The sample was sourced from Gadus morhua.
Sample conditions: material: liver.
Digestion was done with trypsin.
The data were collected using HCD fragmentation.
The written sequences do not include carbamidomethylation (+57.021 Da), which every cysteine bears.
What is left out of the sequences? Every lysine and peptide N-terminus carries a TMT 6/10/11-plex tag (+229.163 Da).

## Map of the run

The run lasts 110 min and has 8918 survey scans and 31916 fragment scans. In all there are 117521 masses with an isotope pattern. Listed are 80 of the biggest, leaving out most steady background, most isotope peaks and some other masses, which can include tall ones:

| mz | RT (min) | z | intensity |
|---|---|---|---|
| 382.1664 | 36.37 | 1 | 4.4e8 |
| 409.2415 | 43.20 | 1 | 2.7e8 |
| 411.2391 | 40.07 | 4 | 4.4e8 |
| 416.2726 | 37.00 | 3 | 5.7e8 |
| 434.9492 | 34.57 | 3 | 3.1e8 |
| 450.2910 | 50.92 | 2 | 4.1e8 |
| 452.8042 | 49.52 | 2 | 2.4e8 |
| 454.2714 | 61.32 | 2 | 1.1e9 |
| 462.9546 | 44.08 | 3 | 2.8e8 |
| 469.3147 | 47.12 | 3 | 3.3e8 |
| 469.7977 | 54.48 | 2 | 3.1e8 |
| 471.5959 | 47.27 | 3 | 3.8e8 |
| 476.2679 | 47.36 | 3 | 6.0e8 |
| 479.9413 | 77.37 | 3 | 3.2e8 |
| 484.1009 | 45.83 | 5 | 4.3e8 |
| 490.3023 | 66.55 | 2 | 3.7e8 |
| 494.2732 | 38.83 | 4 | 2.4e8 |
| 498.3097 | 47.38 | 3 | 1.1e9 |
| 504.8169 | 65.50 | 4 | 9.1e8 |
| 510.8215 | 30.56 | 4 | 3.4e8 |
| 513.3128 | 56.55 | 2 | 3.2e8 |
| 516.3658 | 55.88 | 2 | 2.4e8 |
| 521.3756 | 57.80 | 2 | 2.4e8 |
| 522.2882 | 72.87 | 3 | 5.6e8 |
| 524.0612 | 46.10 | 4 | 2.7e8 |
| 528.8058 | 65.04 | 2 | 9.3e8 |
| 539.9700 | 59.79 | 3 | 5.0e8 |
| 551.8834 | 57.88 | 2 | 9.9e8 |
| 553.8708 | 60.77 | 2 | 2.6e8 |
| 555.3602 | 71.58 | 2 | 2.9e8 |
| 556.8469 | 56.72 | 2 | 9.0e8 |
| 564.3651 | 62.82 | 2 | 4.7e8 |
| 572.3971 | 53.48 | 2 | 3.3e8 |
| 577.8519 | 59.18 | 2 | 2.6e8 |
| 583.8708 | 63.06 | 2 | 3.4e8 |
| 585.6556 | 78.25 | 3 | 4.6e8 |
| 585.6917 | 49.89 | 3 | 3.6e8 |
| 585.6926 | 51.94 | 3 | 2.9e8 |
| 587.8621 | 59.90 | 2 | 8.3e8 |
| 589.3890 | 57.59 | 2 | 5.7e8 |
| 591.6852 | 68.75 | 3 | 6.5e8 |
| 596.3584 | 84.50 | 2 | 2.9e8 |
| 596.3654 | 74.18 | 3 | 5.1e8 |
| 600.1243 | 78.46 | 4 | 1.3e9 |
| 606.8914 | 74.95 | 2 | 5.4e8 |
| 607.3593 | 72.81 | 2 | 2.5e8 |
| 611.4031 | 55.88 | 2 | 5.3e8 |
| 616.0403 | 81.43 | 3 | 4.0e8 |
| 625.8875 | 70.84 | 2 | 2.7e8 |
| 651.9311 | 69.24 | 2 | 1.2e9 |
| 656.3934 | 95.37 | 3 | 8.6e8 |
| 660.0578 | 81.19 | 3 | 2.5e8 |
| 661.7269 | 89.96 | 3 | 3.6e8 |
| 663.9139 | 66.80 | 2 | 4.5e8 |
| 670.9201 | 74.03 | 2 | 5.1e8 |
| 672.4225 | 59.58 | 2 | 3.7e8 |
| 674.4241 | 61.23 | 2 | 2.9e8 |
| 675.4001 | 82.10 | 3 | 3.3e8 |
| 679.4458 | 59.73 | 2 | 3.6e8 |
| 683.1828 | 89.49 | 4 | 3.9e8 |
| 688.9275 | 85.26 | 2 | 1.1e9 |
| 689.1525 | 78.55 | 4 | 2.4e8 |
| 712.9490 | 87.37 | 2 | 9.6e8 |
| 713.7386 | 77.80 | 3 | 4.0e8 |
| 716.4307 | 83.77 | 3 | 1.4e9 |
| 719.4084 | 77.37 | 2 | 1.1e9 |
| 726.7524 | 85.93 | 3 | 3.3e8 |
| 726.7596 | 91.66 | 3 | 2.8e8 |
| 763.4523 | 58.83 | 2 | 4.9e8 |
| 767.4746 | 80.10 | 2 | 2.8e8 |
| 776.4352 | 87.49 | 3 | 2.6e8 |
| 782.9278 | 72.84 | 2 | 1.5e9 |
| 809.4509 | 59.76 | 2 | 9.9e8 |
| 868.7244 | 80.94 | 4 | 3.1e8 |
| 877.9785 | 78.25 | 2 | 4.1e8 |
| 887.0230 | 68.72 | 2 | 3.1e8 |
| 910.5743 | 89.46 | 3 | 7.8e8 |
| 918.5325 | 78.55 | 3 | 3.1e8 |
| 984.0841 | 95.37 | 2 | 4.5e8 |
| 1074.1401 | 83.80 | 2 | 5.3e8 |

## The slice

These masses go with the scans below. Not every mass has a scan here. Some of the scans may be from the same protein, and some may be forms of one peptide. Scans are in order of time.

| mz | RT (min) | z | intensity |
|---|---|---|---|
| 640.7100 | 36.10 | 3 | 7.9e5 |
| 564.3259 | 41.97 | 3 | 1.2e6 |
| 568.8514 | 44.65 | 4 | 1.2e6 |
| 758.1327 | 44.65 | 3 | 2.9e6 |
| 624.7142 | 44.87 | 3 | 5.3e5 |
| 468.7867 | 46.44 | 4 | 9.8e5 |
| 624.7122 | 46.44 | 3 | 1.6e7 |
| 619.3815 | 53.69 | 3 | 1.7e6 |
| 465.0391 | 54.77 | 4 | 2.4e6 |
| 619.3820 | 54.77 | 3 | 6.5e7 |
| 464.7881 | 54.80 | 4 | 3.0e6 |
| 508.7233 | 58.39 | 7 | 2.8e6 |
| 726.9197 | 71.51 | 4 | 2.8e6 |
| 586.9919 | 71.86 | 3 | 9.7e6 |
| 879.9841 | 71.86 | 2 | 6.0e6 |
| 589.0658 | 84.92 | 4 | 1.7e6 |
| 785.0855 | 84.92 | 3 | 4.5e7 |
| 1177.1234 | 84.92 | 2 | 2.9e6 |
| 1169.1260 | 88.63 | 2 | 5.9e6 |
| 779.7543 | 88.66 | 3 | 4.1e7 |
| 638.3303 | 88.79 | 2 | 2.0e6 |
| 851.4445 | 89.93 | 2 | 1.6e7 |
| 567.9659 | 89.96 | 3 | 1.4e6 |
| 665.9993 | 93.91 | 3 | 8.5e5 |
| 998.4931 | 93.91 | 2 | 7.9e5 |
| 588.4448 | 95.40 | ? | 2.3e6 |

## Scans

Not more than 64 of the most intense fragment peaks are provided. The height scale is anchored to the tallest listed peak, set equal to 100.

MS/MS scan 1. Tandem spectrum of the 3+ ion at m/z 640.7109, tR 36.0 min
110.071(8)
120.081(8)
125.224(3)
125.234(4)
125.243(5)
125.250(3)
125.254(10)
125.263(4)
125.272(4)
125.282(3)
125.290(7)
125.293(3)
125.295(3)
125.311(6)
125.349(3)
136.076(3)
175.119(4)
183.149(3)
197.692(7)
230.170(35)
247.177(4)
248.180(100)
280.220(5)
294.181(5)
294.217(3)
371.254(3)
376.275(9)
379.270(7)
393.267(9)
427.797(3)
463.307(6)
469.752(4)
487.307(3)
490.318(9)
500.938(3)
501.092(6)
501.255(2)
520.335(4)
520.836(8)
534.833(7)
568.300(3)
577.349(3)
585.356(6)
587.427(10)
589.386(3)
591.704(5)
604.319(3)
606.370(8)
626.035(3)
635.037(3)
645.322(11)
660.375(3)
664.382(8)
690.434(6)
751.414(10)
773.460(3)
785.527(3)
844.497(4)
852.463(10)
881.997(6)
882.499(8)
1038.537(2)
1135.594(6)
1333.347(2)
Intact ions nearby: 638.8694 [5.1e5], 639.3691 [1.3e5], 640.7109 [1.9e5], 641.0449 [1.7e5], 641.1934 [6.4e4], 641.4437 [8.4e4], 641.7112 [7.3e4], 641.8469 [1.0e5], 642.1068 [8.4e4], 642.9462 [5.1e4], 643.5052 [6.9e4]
Shortlist:
1) KPTPWTSSNSK (confident)
Ions assigned: 230.170 cleaved tag, 294.217 b1^2, 376.275 y1, 393.267 b3^2, 463.307 y2, 534.833 b5^2, 568.300 y8^2, 577.349 y3, 585.356 b6^2, 587.427 b1, 635.037 p-NH3^3, 664.382 y4, 751.414 y5, 785.527 b3, 852.463 y6, 1038.537 y7, 1135.594 y8

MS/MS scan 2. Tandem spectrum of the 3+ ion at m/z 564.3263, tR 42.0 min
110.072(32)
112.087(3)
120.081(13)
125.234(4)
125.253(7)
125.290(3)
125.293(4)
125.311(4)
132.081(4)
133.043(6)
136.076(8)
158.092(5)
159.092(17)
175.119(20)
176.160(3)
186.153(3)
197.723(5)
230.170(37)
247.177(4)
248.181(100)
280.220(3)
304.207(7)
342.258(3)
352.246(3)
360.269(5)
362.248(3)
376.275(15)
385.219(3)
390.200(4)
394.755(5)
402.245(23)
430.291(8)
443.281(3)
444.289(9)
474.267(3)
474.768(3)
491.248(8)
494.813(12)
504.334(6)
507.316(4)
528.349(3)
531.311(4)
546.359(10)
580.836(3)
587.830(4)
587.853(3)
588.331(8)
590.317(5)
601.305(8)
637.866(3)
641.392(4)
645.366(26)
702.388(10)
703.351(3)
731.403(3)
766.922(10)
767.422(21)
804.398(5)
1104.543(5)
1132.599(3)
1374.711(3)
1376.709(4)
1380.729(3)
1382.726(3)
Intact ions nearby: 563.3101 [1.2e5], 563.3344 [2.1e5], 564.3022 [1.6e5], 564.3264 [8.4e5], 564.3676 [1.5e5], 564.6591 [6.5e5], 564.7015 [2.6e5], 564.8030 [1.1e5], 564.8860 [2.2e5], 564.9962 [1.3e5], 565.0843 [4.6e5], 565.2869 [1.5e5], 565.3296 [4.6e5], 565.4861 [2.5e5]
Shortlist:
1) KGSGVTWDNLR (confident)
Ions assigned: 112.087 imm. R-NH3, 158.092 y1-NH3, 159.092 imm. W, 175.119 y1, 230.170 cleaved tag, 385.219 y3-NH3, 394.755 b4^2, 402.245 y3, 444.289 b5^2, 494.813 b6^2, 587.853 b7^2, 645.366 b8^2, 702.388 b9^2, 703.351 y5, 804.398 y6, 1104.543 y10

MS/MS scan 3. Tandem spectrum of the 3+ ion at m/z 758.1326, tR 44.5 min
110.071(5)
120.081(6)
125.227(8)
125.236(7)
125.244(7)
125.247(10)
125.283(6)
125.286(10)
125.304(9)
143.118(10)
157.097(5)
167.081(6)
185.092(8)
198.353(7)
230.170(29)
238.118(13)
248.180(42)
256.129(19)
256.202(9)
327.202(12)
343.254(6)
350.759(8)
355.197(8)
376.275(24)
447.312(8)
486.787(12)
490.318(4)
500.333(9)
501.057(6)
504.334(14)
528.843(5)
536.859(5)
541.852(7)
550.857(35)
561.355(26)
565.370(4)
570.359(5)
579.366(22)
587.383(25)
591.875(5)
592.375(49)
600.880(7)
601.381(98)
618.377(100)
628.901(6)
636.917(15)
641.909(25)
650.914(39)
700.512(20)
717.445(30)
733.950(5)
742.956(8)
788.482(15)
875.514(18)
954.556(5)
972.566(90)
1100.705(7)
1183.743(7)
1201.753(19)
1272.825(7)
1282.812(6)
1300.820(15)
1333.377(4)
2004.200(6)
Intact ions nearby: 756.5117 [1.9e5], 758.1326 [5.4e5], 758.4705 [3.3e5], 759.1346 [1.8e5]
Shortlist:
1) LKPTTTTVPSAVGGGAK (confident)
Ions assigned: 157.097 VG internal, 167.081 PS-H2O internal, 185.092 PS internal, 230.170 cleaved tag, 238.118 PSA-H2O internal, 256.129 PSA internal, 343.254 b1, 350.759 b2^2, 355.197 VPSA internal, 376.275 y1, 447.312 y2, 486.787 y9^2, 500.333 b5^2, 504.334 y3, 541.852 b6-H2O^2, 550.857 b6^2, 561.355 y4, 592.375 b7-H2O^2, 601.381 b7^2, 618.377 y5, 641.909 b8-H2O^2, 650.914 b8^2, 700.512 b2, 717.445 y6, 733.950 b10-H2O^2, 742.956 b10^2, 788.482 y7, 875.514 y8, 954.556 y9-H2O, 972.566 y9, 1100.705 b6, 1183.743 b7-H2O, 1201.753 b7, 1272.825 a8, 1282.812 b8-H2O, 1300.820 b8

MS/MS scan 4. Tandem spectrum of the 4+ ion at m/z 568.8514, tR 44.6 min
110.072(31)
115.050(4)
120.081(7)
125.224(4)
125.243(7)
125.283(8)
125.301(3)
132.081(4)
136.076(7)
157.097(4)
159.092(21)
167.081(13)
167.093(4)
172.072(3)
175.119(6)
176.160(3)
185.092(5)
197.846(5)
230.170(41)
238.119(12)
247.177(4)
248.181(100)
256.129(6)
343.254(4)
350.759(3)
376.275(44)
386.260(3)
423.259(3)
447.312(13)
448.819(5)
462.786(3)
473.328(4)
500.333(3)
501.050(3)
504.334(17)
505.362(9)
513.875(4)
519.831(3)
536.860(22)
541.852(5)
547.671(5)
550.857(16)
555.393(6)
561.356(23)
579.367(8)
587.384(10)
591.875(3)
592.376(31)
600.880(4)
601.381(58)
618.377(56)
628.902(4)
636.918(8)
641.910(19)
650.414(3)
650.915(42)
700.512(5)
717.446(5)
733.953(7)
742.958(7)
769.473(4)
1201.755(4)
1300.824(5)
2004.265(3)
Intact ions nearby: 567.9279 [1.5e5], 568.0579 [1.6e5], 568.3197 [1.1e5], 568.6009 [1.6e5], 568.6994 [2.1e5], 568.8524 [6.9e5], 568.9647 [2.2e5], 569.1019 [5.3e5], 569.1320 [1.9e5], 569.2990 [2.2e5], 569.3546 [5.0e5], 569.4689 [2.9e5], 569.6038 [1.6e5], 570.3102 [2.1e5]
Same neutral mass as scan 3, in a different charge state and at about the same time. The peaks in common include scan 3's b8^2, b10^2, y1, y2, y3, y4, y5 and y6.
Shortlist:
1) LKPTTTTVPSAVGGGAK (confident)
Ions assigned: 115.050 GG internal, 157.097 VG internal, 167.081 PS-H2O internal, 172.072 GGG internal, 185.092 PS internal, 230.170 cleaved tag, 238.119 PSA-H2O internal, 256.129 PSA internal, 343.254 b1, 350.759 b2^2, 376.275 y1, 447.312 y2, 500.333 b5^2, 504.334 y3, 541.852 b6-H2O^2, 550.857 b6^2, 561.356 y4, 592.376 b7-H2O^2, 601.381 b7^2, 618.377 y5, 641.910 b8-H2O^2, 650.915 b8^2, 700.512 b2, 717.446 y6, 733.953 b10-H2O^2, 742.958 b10^2, 769.473 b11-H2O^2, 1201.755 b7, 1300.824 b8

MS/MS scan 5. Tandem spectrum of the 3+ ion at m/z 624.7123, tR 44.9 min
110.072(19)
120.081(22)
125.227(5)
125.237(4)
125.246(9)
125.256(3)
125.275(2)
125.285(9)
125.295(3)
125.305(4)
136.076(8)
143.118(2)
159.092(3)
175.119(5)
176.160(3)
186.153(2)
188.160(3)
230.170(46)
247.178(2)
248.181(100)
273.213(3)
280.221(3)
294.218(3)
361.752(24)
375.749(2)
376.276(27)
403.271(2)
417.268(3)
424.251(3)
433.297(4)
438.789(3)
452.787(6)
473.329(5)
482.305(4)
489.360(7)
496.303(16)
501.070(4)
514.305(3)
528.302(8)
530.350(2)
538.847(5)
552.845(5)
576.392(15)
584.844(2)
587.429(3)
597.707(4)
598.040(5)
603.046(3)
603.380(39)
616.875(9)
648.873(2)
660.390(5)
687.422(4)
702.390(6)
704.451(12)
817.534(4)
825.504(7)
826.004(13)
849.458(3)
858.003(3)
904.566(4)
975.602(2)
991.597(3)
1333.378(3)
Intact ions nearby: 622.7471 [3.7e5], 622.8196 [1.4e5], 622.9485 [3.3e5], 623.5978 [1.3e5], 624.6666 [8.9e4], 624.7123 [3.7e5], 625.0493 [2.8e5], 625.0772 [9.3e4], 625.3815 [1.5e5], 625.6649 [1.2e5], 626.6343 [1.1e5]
Shortlist:
1) KYM(ox)ASIQSLK (confident)
Ions assigned: 136.076 imm. Y, 230.170 cleaved tag, 294.218 b1^2, 375.749 b2^2, 376.276 y1, 452.787 y6^2, 489.360 y2, 528.302 b5^2, 576.392 y3, 584.844 b6^2, 587.429 b1, 603.380 p-CH4SO^3, 648.873 b7^2, 687.422 y4-NH3, 704.451 y4, 817.534 y5, 904.566 y6, 975.602 y7, 991.597 b5-CH4SO

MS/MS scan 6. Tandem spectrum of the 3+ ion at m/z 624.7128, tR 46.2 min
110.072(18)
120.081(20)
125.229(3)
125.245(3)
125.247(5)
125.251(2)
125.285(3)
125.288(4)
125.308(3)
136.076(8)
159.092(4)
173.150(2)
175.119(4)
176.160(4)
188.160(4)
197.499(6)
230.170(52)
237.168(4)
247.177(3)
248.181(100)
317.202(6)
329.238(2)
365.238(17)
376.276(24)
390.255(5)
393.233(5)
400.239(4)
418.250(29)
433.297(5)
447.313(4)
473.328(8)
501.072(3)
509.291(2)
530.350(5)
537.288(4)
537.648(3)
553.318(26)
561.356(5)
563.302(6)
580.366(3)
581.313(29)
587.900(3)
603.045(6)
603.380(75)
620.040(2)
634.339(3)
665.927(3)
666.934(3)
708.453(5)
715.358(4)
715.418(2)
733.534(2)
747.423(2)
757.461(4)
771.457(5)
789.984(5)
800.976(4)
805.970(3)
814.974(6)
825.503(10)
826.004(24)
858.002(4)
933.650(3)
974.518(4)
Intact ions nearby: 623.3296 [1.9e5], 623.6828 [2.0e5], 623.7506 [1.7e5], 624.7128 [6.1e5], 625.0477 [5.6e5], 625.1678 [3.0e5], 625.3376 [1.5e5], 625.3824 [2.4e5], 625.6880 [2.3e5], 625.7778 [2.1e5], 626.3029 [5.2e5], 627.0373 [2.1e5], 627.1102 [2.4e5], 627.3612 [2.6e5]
Shortlist:
1) YM(ox)ASIQSLKK (probable)
Ions assigned: 136.076 imm. Y, 230.170 cleaved tag, 365.238 a1, 376.276 y1, 393.233 b1, 587.900 y6^2, 603.380 p-CH4SO^3, 634.339 b4-CH4SO, 666.934 y8^2, 733.534 y2, 747.423 b5-CH4SO, 933.650 y4

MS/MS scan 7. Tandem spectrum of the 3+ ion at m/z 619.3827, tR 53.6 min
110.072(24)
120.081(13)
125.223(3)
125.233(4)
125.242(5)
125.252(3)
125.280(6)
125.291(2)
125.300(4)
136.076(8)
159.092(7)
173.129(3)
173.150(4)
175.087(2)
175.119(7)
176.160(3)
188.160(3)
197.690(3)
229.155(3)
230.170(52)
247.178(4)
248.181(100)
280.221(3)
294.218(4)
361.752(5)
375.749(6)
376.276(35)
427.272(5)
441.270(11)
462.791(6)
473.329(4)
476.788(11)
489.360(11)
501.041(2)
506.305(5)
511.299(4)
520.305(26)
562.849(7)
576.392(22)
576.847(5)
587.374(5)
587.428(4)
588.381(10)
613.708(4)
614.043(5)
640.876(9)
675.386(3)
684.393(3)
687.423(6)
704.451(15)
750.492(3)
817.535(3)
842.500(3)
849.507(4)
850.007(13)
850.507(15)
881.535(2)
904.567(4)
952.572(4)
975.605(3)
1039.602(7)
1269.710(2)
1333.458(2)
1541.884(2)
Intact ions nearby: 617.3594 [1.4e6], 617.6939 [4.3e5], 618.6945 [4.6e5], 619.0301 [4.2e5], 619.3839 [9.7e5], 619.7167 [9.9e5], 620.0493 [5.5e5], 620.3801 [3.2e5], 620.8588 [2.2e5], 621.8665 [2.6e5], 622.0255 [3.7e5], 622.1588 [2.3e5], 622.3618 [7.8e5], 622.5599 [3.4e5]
Relative to scan 5, the neutral mass is about 15.99 Da lighter. Shared peaks include scan 5's b2^2, y1, y2, y3, y4, y5, y6 and y7. Moved by the same mass, divided by the ion's charge: that scan's b5^2 to 520.305, b6^2 to 576.847, b7^2 to 640.876.
Shortlist:
1) KYMASIQSLK (confident)
Ions assigned: 136.076 imm. Y, 230.170 cleaved tag, 294.218 b1^2, 375.749 b2^2, 376.276 y1, 441.270 b3^2, 476.788 b4^2, 489.360 y2, 511.299 b5-H2O^2, 520.305 b5^2, 576.392 y3, 576.847 b6^2, 587.428 b1, 613.708 p-NH3^3, 614.043 p-NH3^3 iso1, 640.876 b7^2, 675.386 b8-H2O^2, 684.393 b8^2, 687.423 y4-NH3, 704.451 y4, 750.492 b2, 817.535 y5, 881.535 b3, 904.567 y6, 952.572 b4, 975.605 y7, 1039.602 b5, 1269.710 y9

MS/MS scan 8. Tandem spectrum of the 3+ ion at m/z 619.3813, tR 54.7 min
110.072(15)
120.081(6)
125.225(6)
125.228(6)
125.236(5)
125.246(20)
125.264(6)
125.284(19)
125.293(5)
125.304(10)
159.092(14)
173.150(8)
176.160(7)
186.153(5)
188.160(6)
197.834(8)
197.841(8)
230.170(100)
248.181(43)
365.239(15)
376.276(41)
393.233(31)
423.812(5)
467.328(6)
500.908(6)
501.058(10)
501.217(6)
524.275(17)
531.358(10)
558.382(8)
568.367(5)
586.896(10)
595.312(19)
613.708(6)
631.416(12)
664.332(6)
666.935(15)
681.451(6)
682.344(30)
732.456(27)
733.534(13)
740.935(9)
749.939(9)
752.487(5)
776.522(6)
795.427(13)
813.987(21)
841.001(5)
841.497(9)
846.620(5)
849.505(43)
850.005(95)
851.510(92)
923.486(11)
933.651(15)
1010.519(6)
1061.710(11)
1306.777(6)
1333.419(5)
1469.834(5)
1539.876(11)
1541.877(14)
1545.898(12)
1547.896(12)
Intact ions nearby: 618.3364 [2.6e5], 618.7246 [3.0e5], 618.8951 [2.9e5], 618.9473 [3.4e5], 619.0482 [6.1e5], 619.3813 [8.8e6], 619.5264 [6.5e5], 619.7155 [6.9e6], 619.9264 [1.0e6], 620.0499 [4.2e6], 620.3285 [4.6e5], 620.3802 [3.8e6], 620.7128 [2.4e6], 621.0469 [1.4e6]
Relative to scan 6, the neutral mass is about 15.99 Da lighter. The peaks in common include scan 6's b1, y1, y2, y4 and y8^2.
Shortlist:
1) YMASIQSLKK (confident)
Ions assigned: 230.170 cleaved tag, 365.239 a1, 376.276 y1, 393.233 b1, 423.812 y3^2, 467.328 y4^2, 524.275 b2, 531.358 y5^2, 558.382 SLK internal, 595.312 b3, 613.708 p-NH3^3, 631.416 y7^2, 664.332 b4-H2O, 666.935 y8^2, 682.344 b4, 732.456 y9^2, 733.534 y2, 740.935 b9^2, 795.427 b5, 846.620 y3, 923.486 b6, 933.651 y4, 1010.519 b7, 1061.710 y5

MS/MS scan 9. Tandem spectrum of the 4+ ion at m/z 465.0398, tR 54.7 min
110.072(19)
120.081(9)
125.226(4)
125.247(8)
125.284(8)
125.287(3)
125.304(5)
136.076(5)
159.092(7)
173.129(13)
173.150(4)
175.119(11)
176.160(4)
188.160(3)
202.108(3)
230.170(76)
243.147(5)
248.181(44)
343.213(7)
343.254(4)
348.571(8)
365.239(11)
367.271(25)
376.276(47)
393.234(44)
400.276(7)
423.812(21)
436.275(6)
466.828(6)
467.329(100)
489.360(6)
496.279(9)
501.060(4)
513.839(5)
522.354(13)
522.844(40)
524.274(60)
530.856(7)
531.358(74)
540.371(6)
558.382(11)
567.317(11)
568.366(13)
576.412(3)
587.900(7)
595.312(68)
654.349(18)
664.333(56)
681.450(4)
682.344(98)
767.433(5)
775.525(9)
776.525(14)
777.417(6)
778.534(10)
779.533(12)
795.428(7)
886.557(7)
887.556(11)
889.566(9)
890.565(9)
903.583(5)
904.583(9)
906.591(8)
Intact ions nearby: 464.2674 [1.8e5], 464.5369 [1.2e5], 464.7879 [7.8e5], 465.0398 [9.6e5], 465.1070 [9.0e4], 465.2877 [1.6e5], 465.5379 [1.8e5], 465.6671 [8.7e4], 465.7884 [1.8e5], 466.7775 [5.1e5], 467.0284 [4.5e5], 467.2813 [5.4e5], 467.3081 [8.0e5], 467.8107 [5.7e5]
Shortlist:
1) YMASIQSLKK isolated at M+1 (confident)
Ions assigned: 136.076 imm. Y, 230.170 cleaved tag, 365.239 a1, 367.271 y2^2, 376.276 y1, 393.234 b1, 423.812 y3^2, 467.329 y4^2, 496.279 a2, 522.354 y5-H2O^2, 522.844 y5-NH3^2, 524.274 b2, 531.358 y5^2, 540.371 SLK-H2O internal, 558.382 SLK internal, 567.317 a3, 587.900 y6^2, 595.312 b3, 654.349 a4, 664.333 b4-H2O, 682.344 b4, 767.433 a5, 777.417 b5-H2O, 795.428 b5

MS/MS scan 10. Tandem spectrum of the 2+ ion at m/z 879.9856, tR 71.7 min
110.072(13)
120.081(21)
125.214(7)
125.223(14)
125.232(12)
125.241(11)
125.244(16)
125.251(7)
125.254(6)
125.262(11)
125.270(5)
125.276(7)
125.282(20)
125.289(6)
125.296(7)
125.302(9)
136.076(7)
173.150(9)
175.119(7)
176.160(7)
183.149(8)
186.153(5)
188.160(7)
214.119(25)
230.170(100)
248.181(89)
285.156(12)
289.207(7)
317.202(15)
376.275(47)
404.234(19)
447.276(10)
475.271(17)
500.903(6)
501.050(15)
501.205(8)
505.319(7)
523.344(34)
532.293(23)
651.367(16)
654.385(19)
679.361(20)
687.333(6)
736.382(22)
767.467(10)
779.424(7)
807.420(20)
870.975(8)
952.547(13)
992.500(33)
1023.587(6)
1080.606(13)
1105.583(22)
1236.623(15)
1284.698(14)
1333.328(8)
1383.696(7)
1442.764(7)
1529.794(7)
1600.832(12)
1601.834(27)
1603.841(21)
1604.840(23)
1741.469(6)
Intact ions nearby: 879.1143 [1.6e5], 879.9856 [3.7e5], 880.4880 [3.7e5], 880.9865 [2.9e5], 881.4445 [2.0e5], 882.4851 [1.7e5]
Shortlist:
1) SSAGFGAANLMFK (confident)
Ions assigned: 120.081 imm. F, 230.170 cleaved tag, 289.207 a1, 317.202 b1, 376.275 y1, 404.234 b2, 447.276 a3, 475.271 b3, 523.344 y2, 532.293 b4, 651.367 a5, 654.385 y3, 679.361 b5, 736.382 b6, 767.467 y4, 779.424 a7, 807.420 b7, 870.975 p-H2O^2, 952.547 y6, 992.500 b9, 1023.587 y7, 1080.606 y8, 1105.583 b10, 1236.623 b11, 1284.698 y10, 1383.696 b12, 1442.764 y12

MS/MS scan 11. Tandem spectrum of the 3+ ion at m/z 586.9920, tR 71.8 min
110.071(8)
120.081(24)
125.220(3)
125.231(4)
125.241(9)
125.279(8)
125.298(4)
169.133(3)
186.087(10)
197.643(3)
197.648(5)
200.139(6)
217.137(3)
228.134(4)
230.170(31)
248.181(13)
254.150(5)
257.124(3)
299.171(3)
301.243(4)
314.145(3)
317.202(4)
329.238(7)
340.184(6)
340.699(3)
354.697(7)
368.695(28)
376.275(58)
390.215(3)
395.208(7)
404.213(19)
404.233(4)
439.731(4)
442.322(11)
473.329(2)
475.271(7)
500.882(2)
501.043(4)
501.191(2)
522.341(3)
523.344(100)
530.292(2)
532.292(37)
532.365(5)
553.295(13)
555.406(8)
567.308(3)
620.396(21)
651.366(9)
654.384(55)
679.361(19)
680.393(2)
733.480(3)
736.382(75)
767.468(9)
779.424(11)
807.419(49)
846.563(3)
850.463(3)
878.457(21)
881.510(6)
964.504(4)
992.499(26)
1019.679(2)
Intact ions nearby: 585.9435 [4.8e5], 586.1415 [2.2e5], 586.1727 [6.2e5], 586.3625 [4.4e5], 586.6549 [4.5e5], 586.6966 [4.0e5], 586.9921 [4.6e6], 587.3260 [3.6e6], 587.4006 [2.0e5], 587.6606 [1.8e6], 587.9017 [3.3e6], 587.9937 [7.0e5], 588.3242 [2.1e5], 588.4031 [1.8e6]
The same neutral mass as scan 10, in a different charge state and at about the same time. Recurring here: scan 10's b5, b6, b7, b9, y1, y2, y3 and y4.
Shortlist:
1) SSAGFGAANLMFK (confident)
Ions assigned: 120.081 imm. F, 186.087 AN internal, 200.139 NL-CO internal, 228.134 NL internal, 230.170 cleaved tag, 257.124 AAN internal, 299.171 ANL internal, 314.145 GAAN internal, 317.202 b1, 376.275 y1, 404.233 b2, 475.271 b3, 523.344 y2, 532.292 b4, 651.366 a5, 654.384 y3, 679.361 b5, 736.382 b6, 767.468 y4, 779.424 a7, 807.419 b7, 850.463 a8, 878.457 b8, 881.510 y5, 964.504 a9, 992.499 b9

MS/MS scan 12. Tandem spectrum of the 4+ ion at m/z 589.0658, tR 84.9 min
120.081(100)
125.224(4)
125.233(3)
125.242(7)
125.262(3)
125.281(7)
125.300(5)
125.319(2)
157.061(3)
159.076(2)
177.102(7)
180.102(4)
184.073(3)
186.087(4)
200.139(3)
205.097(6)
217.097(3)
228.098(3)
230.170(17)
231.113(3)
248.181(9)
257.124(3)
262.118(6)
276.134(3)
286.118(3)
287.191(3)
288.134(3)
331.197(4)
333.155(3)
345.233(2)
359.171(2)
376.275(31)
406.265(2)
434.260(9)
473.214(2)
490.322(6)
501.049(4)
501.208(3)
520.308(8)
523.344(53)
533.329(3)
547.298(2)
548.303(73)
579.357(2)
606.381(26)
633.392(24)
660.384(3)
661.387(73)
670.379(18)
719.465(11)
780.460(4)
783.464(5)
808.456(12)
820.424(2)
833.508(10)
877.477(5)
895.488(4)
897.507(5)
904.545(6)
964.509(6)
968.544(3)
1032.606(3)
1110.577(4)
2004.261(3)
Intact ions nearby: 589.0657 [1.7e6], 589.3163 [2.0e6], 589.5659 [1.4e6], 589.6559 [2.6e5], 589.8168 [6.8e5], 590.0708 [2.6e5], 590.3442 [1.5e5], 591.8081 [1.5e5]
Shortlist:
1) GFNLFSSAGFGAANLM(ox)FK (confident)
Ions assigned: 120.081 imm. F, 159.076 SA internal, 177.102 GF-CO internal, 186.087 AN internal, 205.097 GF internal, 230.170 cleaved tag, 257.124 AAN internal, 262.118 FN internal, 276.134 AGF internal, 287.191 b1, 333.155 AGFG internal, 376.275 y1, 406.265 a2, 434.260 b2, 520.308 a3, 523.344 y2, 548.303 b3, 606.381 y3-CH4SO, 633.392 a4, 661.387 b4, 670.379 y3, 719.465 y4-CH4SO, 780.460 a5, 783.464 y4, 808.456 b5, 833.508 y5-CH4SO, 877.477 b6-H2O, 895.488 b6, 897.507 y5, 904.545 y6-CH4SO, 964.509 b7-H2O, 968.544 y6, 1032.606 y8-CH4SO, 1110.577 b9

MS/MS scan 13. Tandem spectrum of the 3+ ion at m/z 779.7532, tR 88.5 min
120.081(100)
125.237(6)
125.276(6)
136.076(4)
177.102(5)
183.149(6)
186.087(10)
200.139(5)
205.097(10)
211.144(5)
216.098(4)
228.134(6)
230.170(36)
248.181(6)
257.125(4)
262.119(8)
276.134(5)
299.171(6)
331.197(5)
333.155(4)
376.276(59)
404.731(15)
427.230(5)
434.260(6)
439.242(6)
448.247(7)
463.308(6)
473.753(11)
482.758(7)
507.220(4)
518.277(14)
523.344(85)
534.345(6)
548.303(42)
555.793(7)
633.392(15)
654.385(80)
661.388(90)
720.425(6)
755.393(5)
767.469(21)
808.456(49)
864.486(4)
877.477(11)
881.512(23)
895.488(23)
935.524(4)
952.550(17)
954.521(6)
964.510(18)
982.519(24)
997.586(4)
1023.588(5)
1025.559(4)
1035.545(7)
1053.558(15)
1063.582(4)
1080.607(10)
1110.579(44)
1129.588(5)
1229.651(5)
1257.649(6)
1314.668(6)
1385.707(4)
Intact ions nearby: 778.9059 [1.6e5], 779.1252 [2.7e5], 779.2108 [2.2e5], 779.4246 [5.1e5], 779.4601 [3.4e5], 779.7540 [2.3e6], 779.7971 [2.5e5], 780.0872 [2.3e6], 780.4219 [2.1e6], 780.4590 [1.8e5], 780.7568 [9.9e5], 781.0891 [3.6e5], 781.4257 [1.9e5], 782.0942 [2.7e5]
Against scan 12, this peptide measures about 16.00 Da lighter. Shared peaks include scan 12's b2, b3, b4, b5, b6, b9, y1 and y2. Moved by the same mass: scan 12's y3 to 654.385, y4 to 767.469, y5 to 881.512, y6 to 952.550.
Shortlist:
1) GFNLFSSAGFGAANLMFK (confident)
Ions assigned: 120.081 imm. F, 177.102 GF-CO internal, 186.087 AN internal, 200.139 NL-CO internal, 205.097 GF internal, 216.098 SAG internal, 228.134 NL internal, 230.170 cleaved tag, 257.125 AAN internal, 262.119 FN internal, 276.134 AGF internal, 299.171 ANL internal, 333.155 AGFG internal, 376.276 y1, 434.260 b2, 523.344 y2, 548.303 b3, 633.392 a4, 654.385 y3, 661.388 b4, 767.469 y4, 808.456 b5, 864.486 y5-NH3, 877.477 b6-H2O, 881.512 y5, 895.488 b6, 935.524 y6-NH3, 952.550 y6, 954.521 a7, 964.510 b7-H2O, 982.519 b7, 1023.588 y7, 1025.559 a8, 1035.545 b8-H2O, 1053.558 b8, 1063.582 y8-NH3, 1080.607 y8, 1110.579 b9, 1229.651 a10, 1257.649 b10, 1314.668 b11, 1385.707 b12

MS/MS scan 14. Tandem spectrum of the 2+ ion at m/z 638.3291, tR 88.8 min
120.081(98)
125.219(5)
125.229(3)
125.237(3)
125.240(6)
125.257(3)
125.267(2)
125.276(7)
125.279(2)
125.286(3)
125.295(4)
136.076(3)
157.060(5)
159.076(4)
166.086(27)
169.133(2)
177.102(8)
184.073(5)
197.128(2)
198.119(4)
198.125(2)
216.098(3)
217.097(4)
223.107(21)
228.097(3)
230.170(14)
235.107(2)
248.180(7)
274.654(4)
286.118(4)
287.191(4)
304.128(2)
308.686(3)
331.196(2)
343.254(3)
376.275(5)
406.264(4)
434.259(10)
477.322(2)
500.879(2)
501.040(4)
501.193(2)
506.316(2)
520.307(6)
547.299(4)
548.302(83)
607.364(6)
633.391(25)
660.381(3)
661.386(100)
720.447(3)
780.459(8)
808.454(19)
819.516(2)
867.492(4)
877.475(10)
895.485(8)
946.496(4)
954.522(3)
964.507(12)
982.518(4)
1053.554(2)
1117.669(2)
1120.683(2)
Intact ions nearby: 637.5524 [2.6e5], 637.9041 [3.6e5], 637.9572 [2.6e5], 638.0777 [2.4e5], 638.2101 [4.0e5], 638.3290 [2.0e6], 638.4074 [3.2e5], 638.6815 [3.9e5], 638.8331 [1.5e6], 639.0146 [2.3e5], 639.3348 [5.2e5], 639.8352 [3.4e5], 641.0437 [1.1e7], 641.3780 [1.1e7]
Against scan 13, the neutral mass is about 1061.59 Da lighter. The peaks in common include that scan's b2, b3, b4, b5, b6, b7 and b8.
Shortlist:
1) GFNLFSSAGF (confident)
Ions assigned: 120.081 imm. F, 159.076 SA internal, 166.086 y1, 216.098 SAG internal, 217.097 FS-H2O internal, 223.107 y2, 230.170 cleaved tag, 235.107 FS internal, 287.191 b1, 406.264 a2, 434.259 b2, 520.307 a3, 548.302 b3, 633.391 a4, 661.386 b4, 780.459 a5, 808.454 b5, 867.492 a6, 877.475 b6-H2O, 895.485 b6, 954.522 a7, 964.507 b7-H2O, 982.518 b7, 1053.554 b8

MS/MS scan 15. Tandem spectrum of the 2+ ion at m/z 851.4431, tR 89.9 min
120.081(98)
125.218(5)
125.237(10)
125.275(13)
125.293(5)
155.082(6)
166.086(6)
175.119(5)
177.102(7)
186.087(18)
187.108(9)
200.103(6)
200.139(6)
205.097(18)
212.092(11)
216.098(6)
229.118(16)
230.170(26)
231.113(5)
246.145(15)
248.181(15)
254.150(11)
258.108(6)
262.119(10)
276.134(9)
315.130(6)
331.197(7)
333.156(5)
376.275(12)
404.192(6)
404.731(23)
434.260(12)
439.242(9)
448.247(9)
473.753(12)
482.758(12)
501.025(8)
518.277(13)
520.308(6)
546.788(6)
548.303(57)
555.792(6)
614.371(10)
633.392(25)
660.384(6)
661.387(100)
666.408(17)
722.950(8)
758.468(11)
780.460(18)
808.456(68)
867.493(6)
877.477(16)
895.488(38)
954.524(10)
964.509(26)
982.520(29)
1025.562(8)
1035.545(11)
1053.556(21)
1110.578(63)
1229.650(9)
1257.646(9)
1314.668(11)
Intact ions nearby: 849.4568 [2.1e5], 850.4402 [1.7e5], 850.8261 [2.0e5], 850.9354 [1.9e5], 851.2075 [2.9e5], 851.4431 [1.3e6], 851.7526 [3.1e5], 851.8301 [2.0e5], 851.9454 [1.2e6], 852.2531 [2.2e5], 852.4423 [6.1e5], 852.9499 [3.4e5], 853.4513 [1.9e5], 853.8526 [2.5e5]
Compared with scan 14, the neutral mass is about 426.23 Da heavier. The peaks in common include scan 14's b2, b3, b4, b5, b6, b7 and b8.
Shortlist:
1) GFNLFSSAGFGAANL (confident)
Ions assigned: 120.081 imm. F, 177.102 GF-CO internal, 186.087 AN internal, 200.103 GAA internal, 205.097 GF internal, 216.098 SAG internal, 229.118 y2-NH3, 230.170 cleaved tag, 246.145 y2, 262.119 FN internal, 276.134 AGF internal, 333.156 AGFG internal, 434.260 b2, 520.308 a3, 548.303 b3, 633.392 a4, 661.387 b4, 780.460 a5, 808.456 b5, 867.493 a6, 877.477 b6-H2O, 895.488 b6, 954.524 a7, 964.509 b7-H2O, 982.520 b7, 1025.562 a8, 1035.545 b8-H2O, 1053.556 b8, 1110.578 b9, 1229.650 a10, 1257.646 b10, 1314.668 b11

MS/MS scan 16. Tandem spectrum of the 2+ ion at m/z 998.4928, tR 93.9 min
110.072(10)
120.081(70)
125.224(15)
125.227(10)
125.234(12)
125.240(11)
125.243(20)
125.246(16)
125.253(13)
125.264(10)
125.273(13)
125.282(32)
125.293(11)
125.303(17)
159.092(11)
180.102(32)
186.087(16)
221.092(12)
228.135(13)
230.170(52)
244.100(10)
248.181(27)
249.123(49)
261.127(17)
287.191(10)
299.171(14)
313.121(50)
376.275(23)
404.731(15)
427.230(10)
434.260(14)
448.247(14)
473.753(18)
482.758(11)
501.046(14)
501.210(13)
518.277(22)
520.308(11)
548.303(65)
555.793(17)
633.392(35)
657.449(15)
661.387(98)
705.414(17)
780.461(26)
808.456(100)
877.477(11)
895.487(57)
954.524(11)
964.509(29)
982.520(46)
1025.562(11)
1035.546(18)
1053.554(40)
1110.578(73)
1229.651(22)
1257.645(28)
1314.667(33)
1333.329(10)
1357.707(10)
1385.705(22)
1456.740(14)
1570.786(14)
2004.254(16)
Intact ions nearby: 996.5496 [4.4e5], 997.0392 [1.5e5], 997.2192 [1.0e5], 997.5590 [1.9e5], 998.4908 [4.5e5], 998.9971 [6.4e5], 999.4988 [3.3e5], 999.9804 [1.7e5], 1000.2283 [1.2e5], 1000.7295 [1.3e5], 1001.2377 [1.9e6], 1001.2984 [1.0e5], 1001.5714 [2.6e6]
Relative to scan 12, this peptide measures about 357.26 Da lighter. The peaks in common include scan 12's b1, b2, b3, b4, b5, b6 and b9. Shifted by that mass: that scan's y3 to 313.121 (y2 here).
Shortlist:
1) GFNLFSSAGFGAANLM(ox)F (confident)
Ions assigned: 120.081 imm. F, 186.087 AN internal, 228.135 NL internal, 230.170 cleaved tag, 249.123 y2-CH4SO, 261.127 LM(ox) internal, 287.191 b1, 299.171 ANL internal, 313.121 y2, 434.260 b2, 520.308 a3, 548.303 b3, 633.392 a4, 661.387 b4, 780.461 a5, 808.456 b5, 877.477 b6-H2O, 895.487 b6, 954.524 a7, 964.509 b7-H2O, 982.520 b7, 1025.562 a8, 1035.546 b8-H2O, 1053.554 b8, 1110.578 b9, 1229.651 a10, 1257.645 b10, 1314.667 b11, 1357.707 a12, 1385.705 b12, 1456.740 b13, 1570.786 b14

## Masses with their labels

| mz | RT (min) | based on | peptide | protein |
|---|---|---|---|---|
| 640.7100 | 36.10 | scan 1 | KPTPWTSSNSK | prr36a |
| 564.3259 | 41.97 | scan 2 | KGSGVTWDNLR | Serotransferrin (A0A8C4ZBT5) |
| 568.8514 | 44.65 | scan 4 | LKPTTTTVPSAVGGGAK | prr36a |
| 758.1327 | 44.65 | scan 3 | LKPTTTTVPSAVGGGAK | prr36a |
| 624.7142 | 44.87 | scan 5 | KYM(ox)ASIQSLK | Serotransferrin (A0A8C4ZBT5) |
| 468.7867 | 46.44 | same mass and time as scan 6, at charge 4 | YM(ox)ASIQSLKK | Serotransferrin (A0A8C4ZBT5) |
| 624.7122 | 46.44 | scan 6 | YM(ox)ASIQSLKK | Serotransferrin (A0A8C4ZBT5) |
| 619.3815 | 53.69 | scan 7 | KYMASIQSLK | Serotransferrin (A0A8C4ZBT5) |
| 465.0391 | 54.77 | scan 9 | YMASIQSLKK isolated at M+1 | Serotransferrin (A0A8C4ZBT5) |
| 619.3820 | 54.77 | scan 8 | YMASIQSLKK | Serotransferrin (A0A8C4ZBT5) |
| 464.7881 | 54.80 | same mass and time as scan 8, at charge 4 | YMASIQSLKK | Serotransferrin (A0A8C4ZBT5) |
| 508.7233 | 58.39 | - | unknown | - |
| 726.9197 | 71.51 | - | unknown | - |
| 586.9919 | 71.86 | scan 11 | SSAGFGAANLMFK | Serotransferrin (A0A8C4ZBT5) |
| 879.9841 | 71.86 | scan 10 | SSAGFGAANLMFK | Serotransferrin (A0A8C4ZBT5) |
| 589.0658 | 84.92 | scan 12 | GFNLFSSAGFGAANLM(ox)FK | Serotransferrin (A0A8C4ZBT5) |
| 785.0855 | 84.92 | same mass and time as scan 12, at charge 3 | GFNLFSSAGFGAANLM(ox)FK | Serotransferrin (A0A8C4ZBT5) |
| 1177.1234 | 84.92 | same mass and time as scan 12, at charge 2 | GFNLFSSAGFGAANLM(ox)FK | Serotransferrin (A0A8C4ZBT5) |
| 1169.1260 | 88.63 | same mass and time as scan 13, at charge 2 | GFNLFSSAGFGAANLMFK | Serotransferrin (A0A8C4ZBT5) |
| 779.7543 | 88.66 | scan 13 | GFNLFSSAGFGAANLMFK | Serotransferrin (A0A8C4ZBT5) |
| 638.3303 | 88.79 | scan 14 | GFNLFSSAGF | Serotransferrin (A0A8C4ZBT5) |
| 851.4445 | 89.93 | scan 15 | GFNLFSSAGFGAANL | Serotransferrin (A0A8C4ZBT5) |
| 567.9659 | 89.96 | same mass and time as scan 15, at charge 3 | GFNLFSSAGFGAANL | Serotransferrin (A0A8C4ZBT5) |
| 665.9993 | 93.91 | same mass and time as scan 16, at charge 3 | GFNLFSSAGFGAANLM(ox)F | Serotransferrin (A0A8C4ZBT5) |
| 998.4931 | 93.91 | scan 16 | GFNLFSSAGFGAANLM(ox)F | Serotransferrin (A0A8C4ZBT5) |
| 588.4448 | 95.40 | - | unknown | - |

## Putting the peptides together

- Scans 1, 3 and 4: 2 peptides of BTB/POZ domain-containing protein (prr36a, A0A8C5AZI2). These scans cover residues 77-93 and 324-334 of its 1483 residues.
- Scans 2, 5, 6, 7, 8, 9, 10, 11, 12, 13, 14, 15 and 16: 8 peptides of Serotransferrin (LOC115548408, A0A8C4ZBT5). These scans cover residues 280-297, 319-329 and 436-446 of its 689 residues.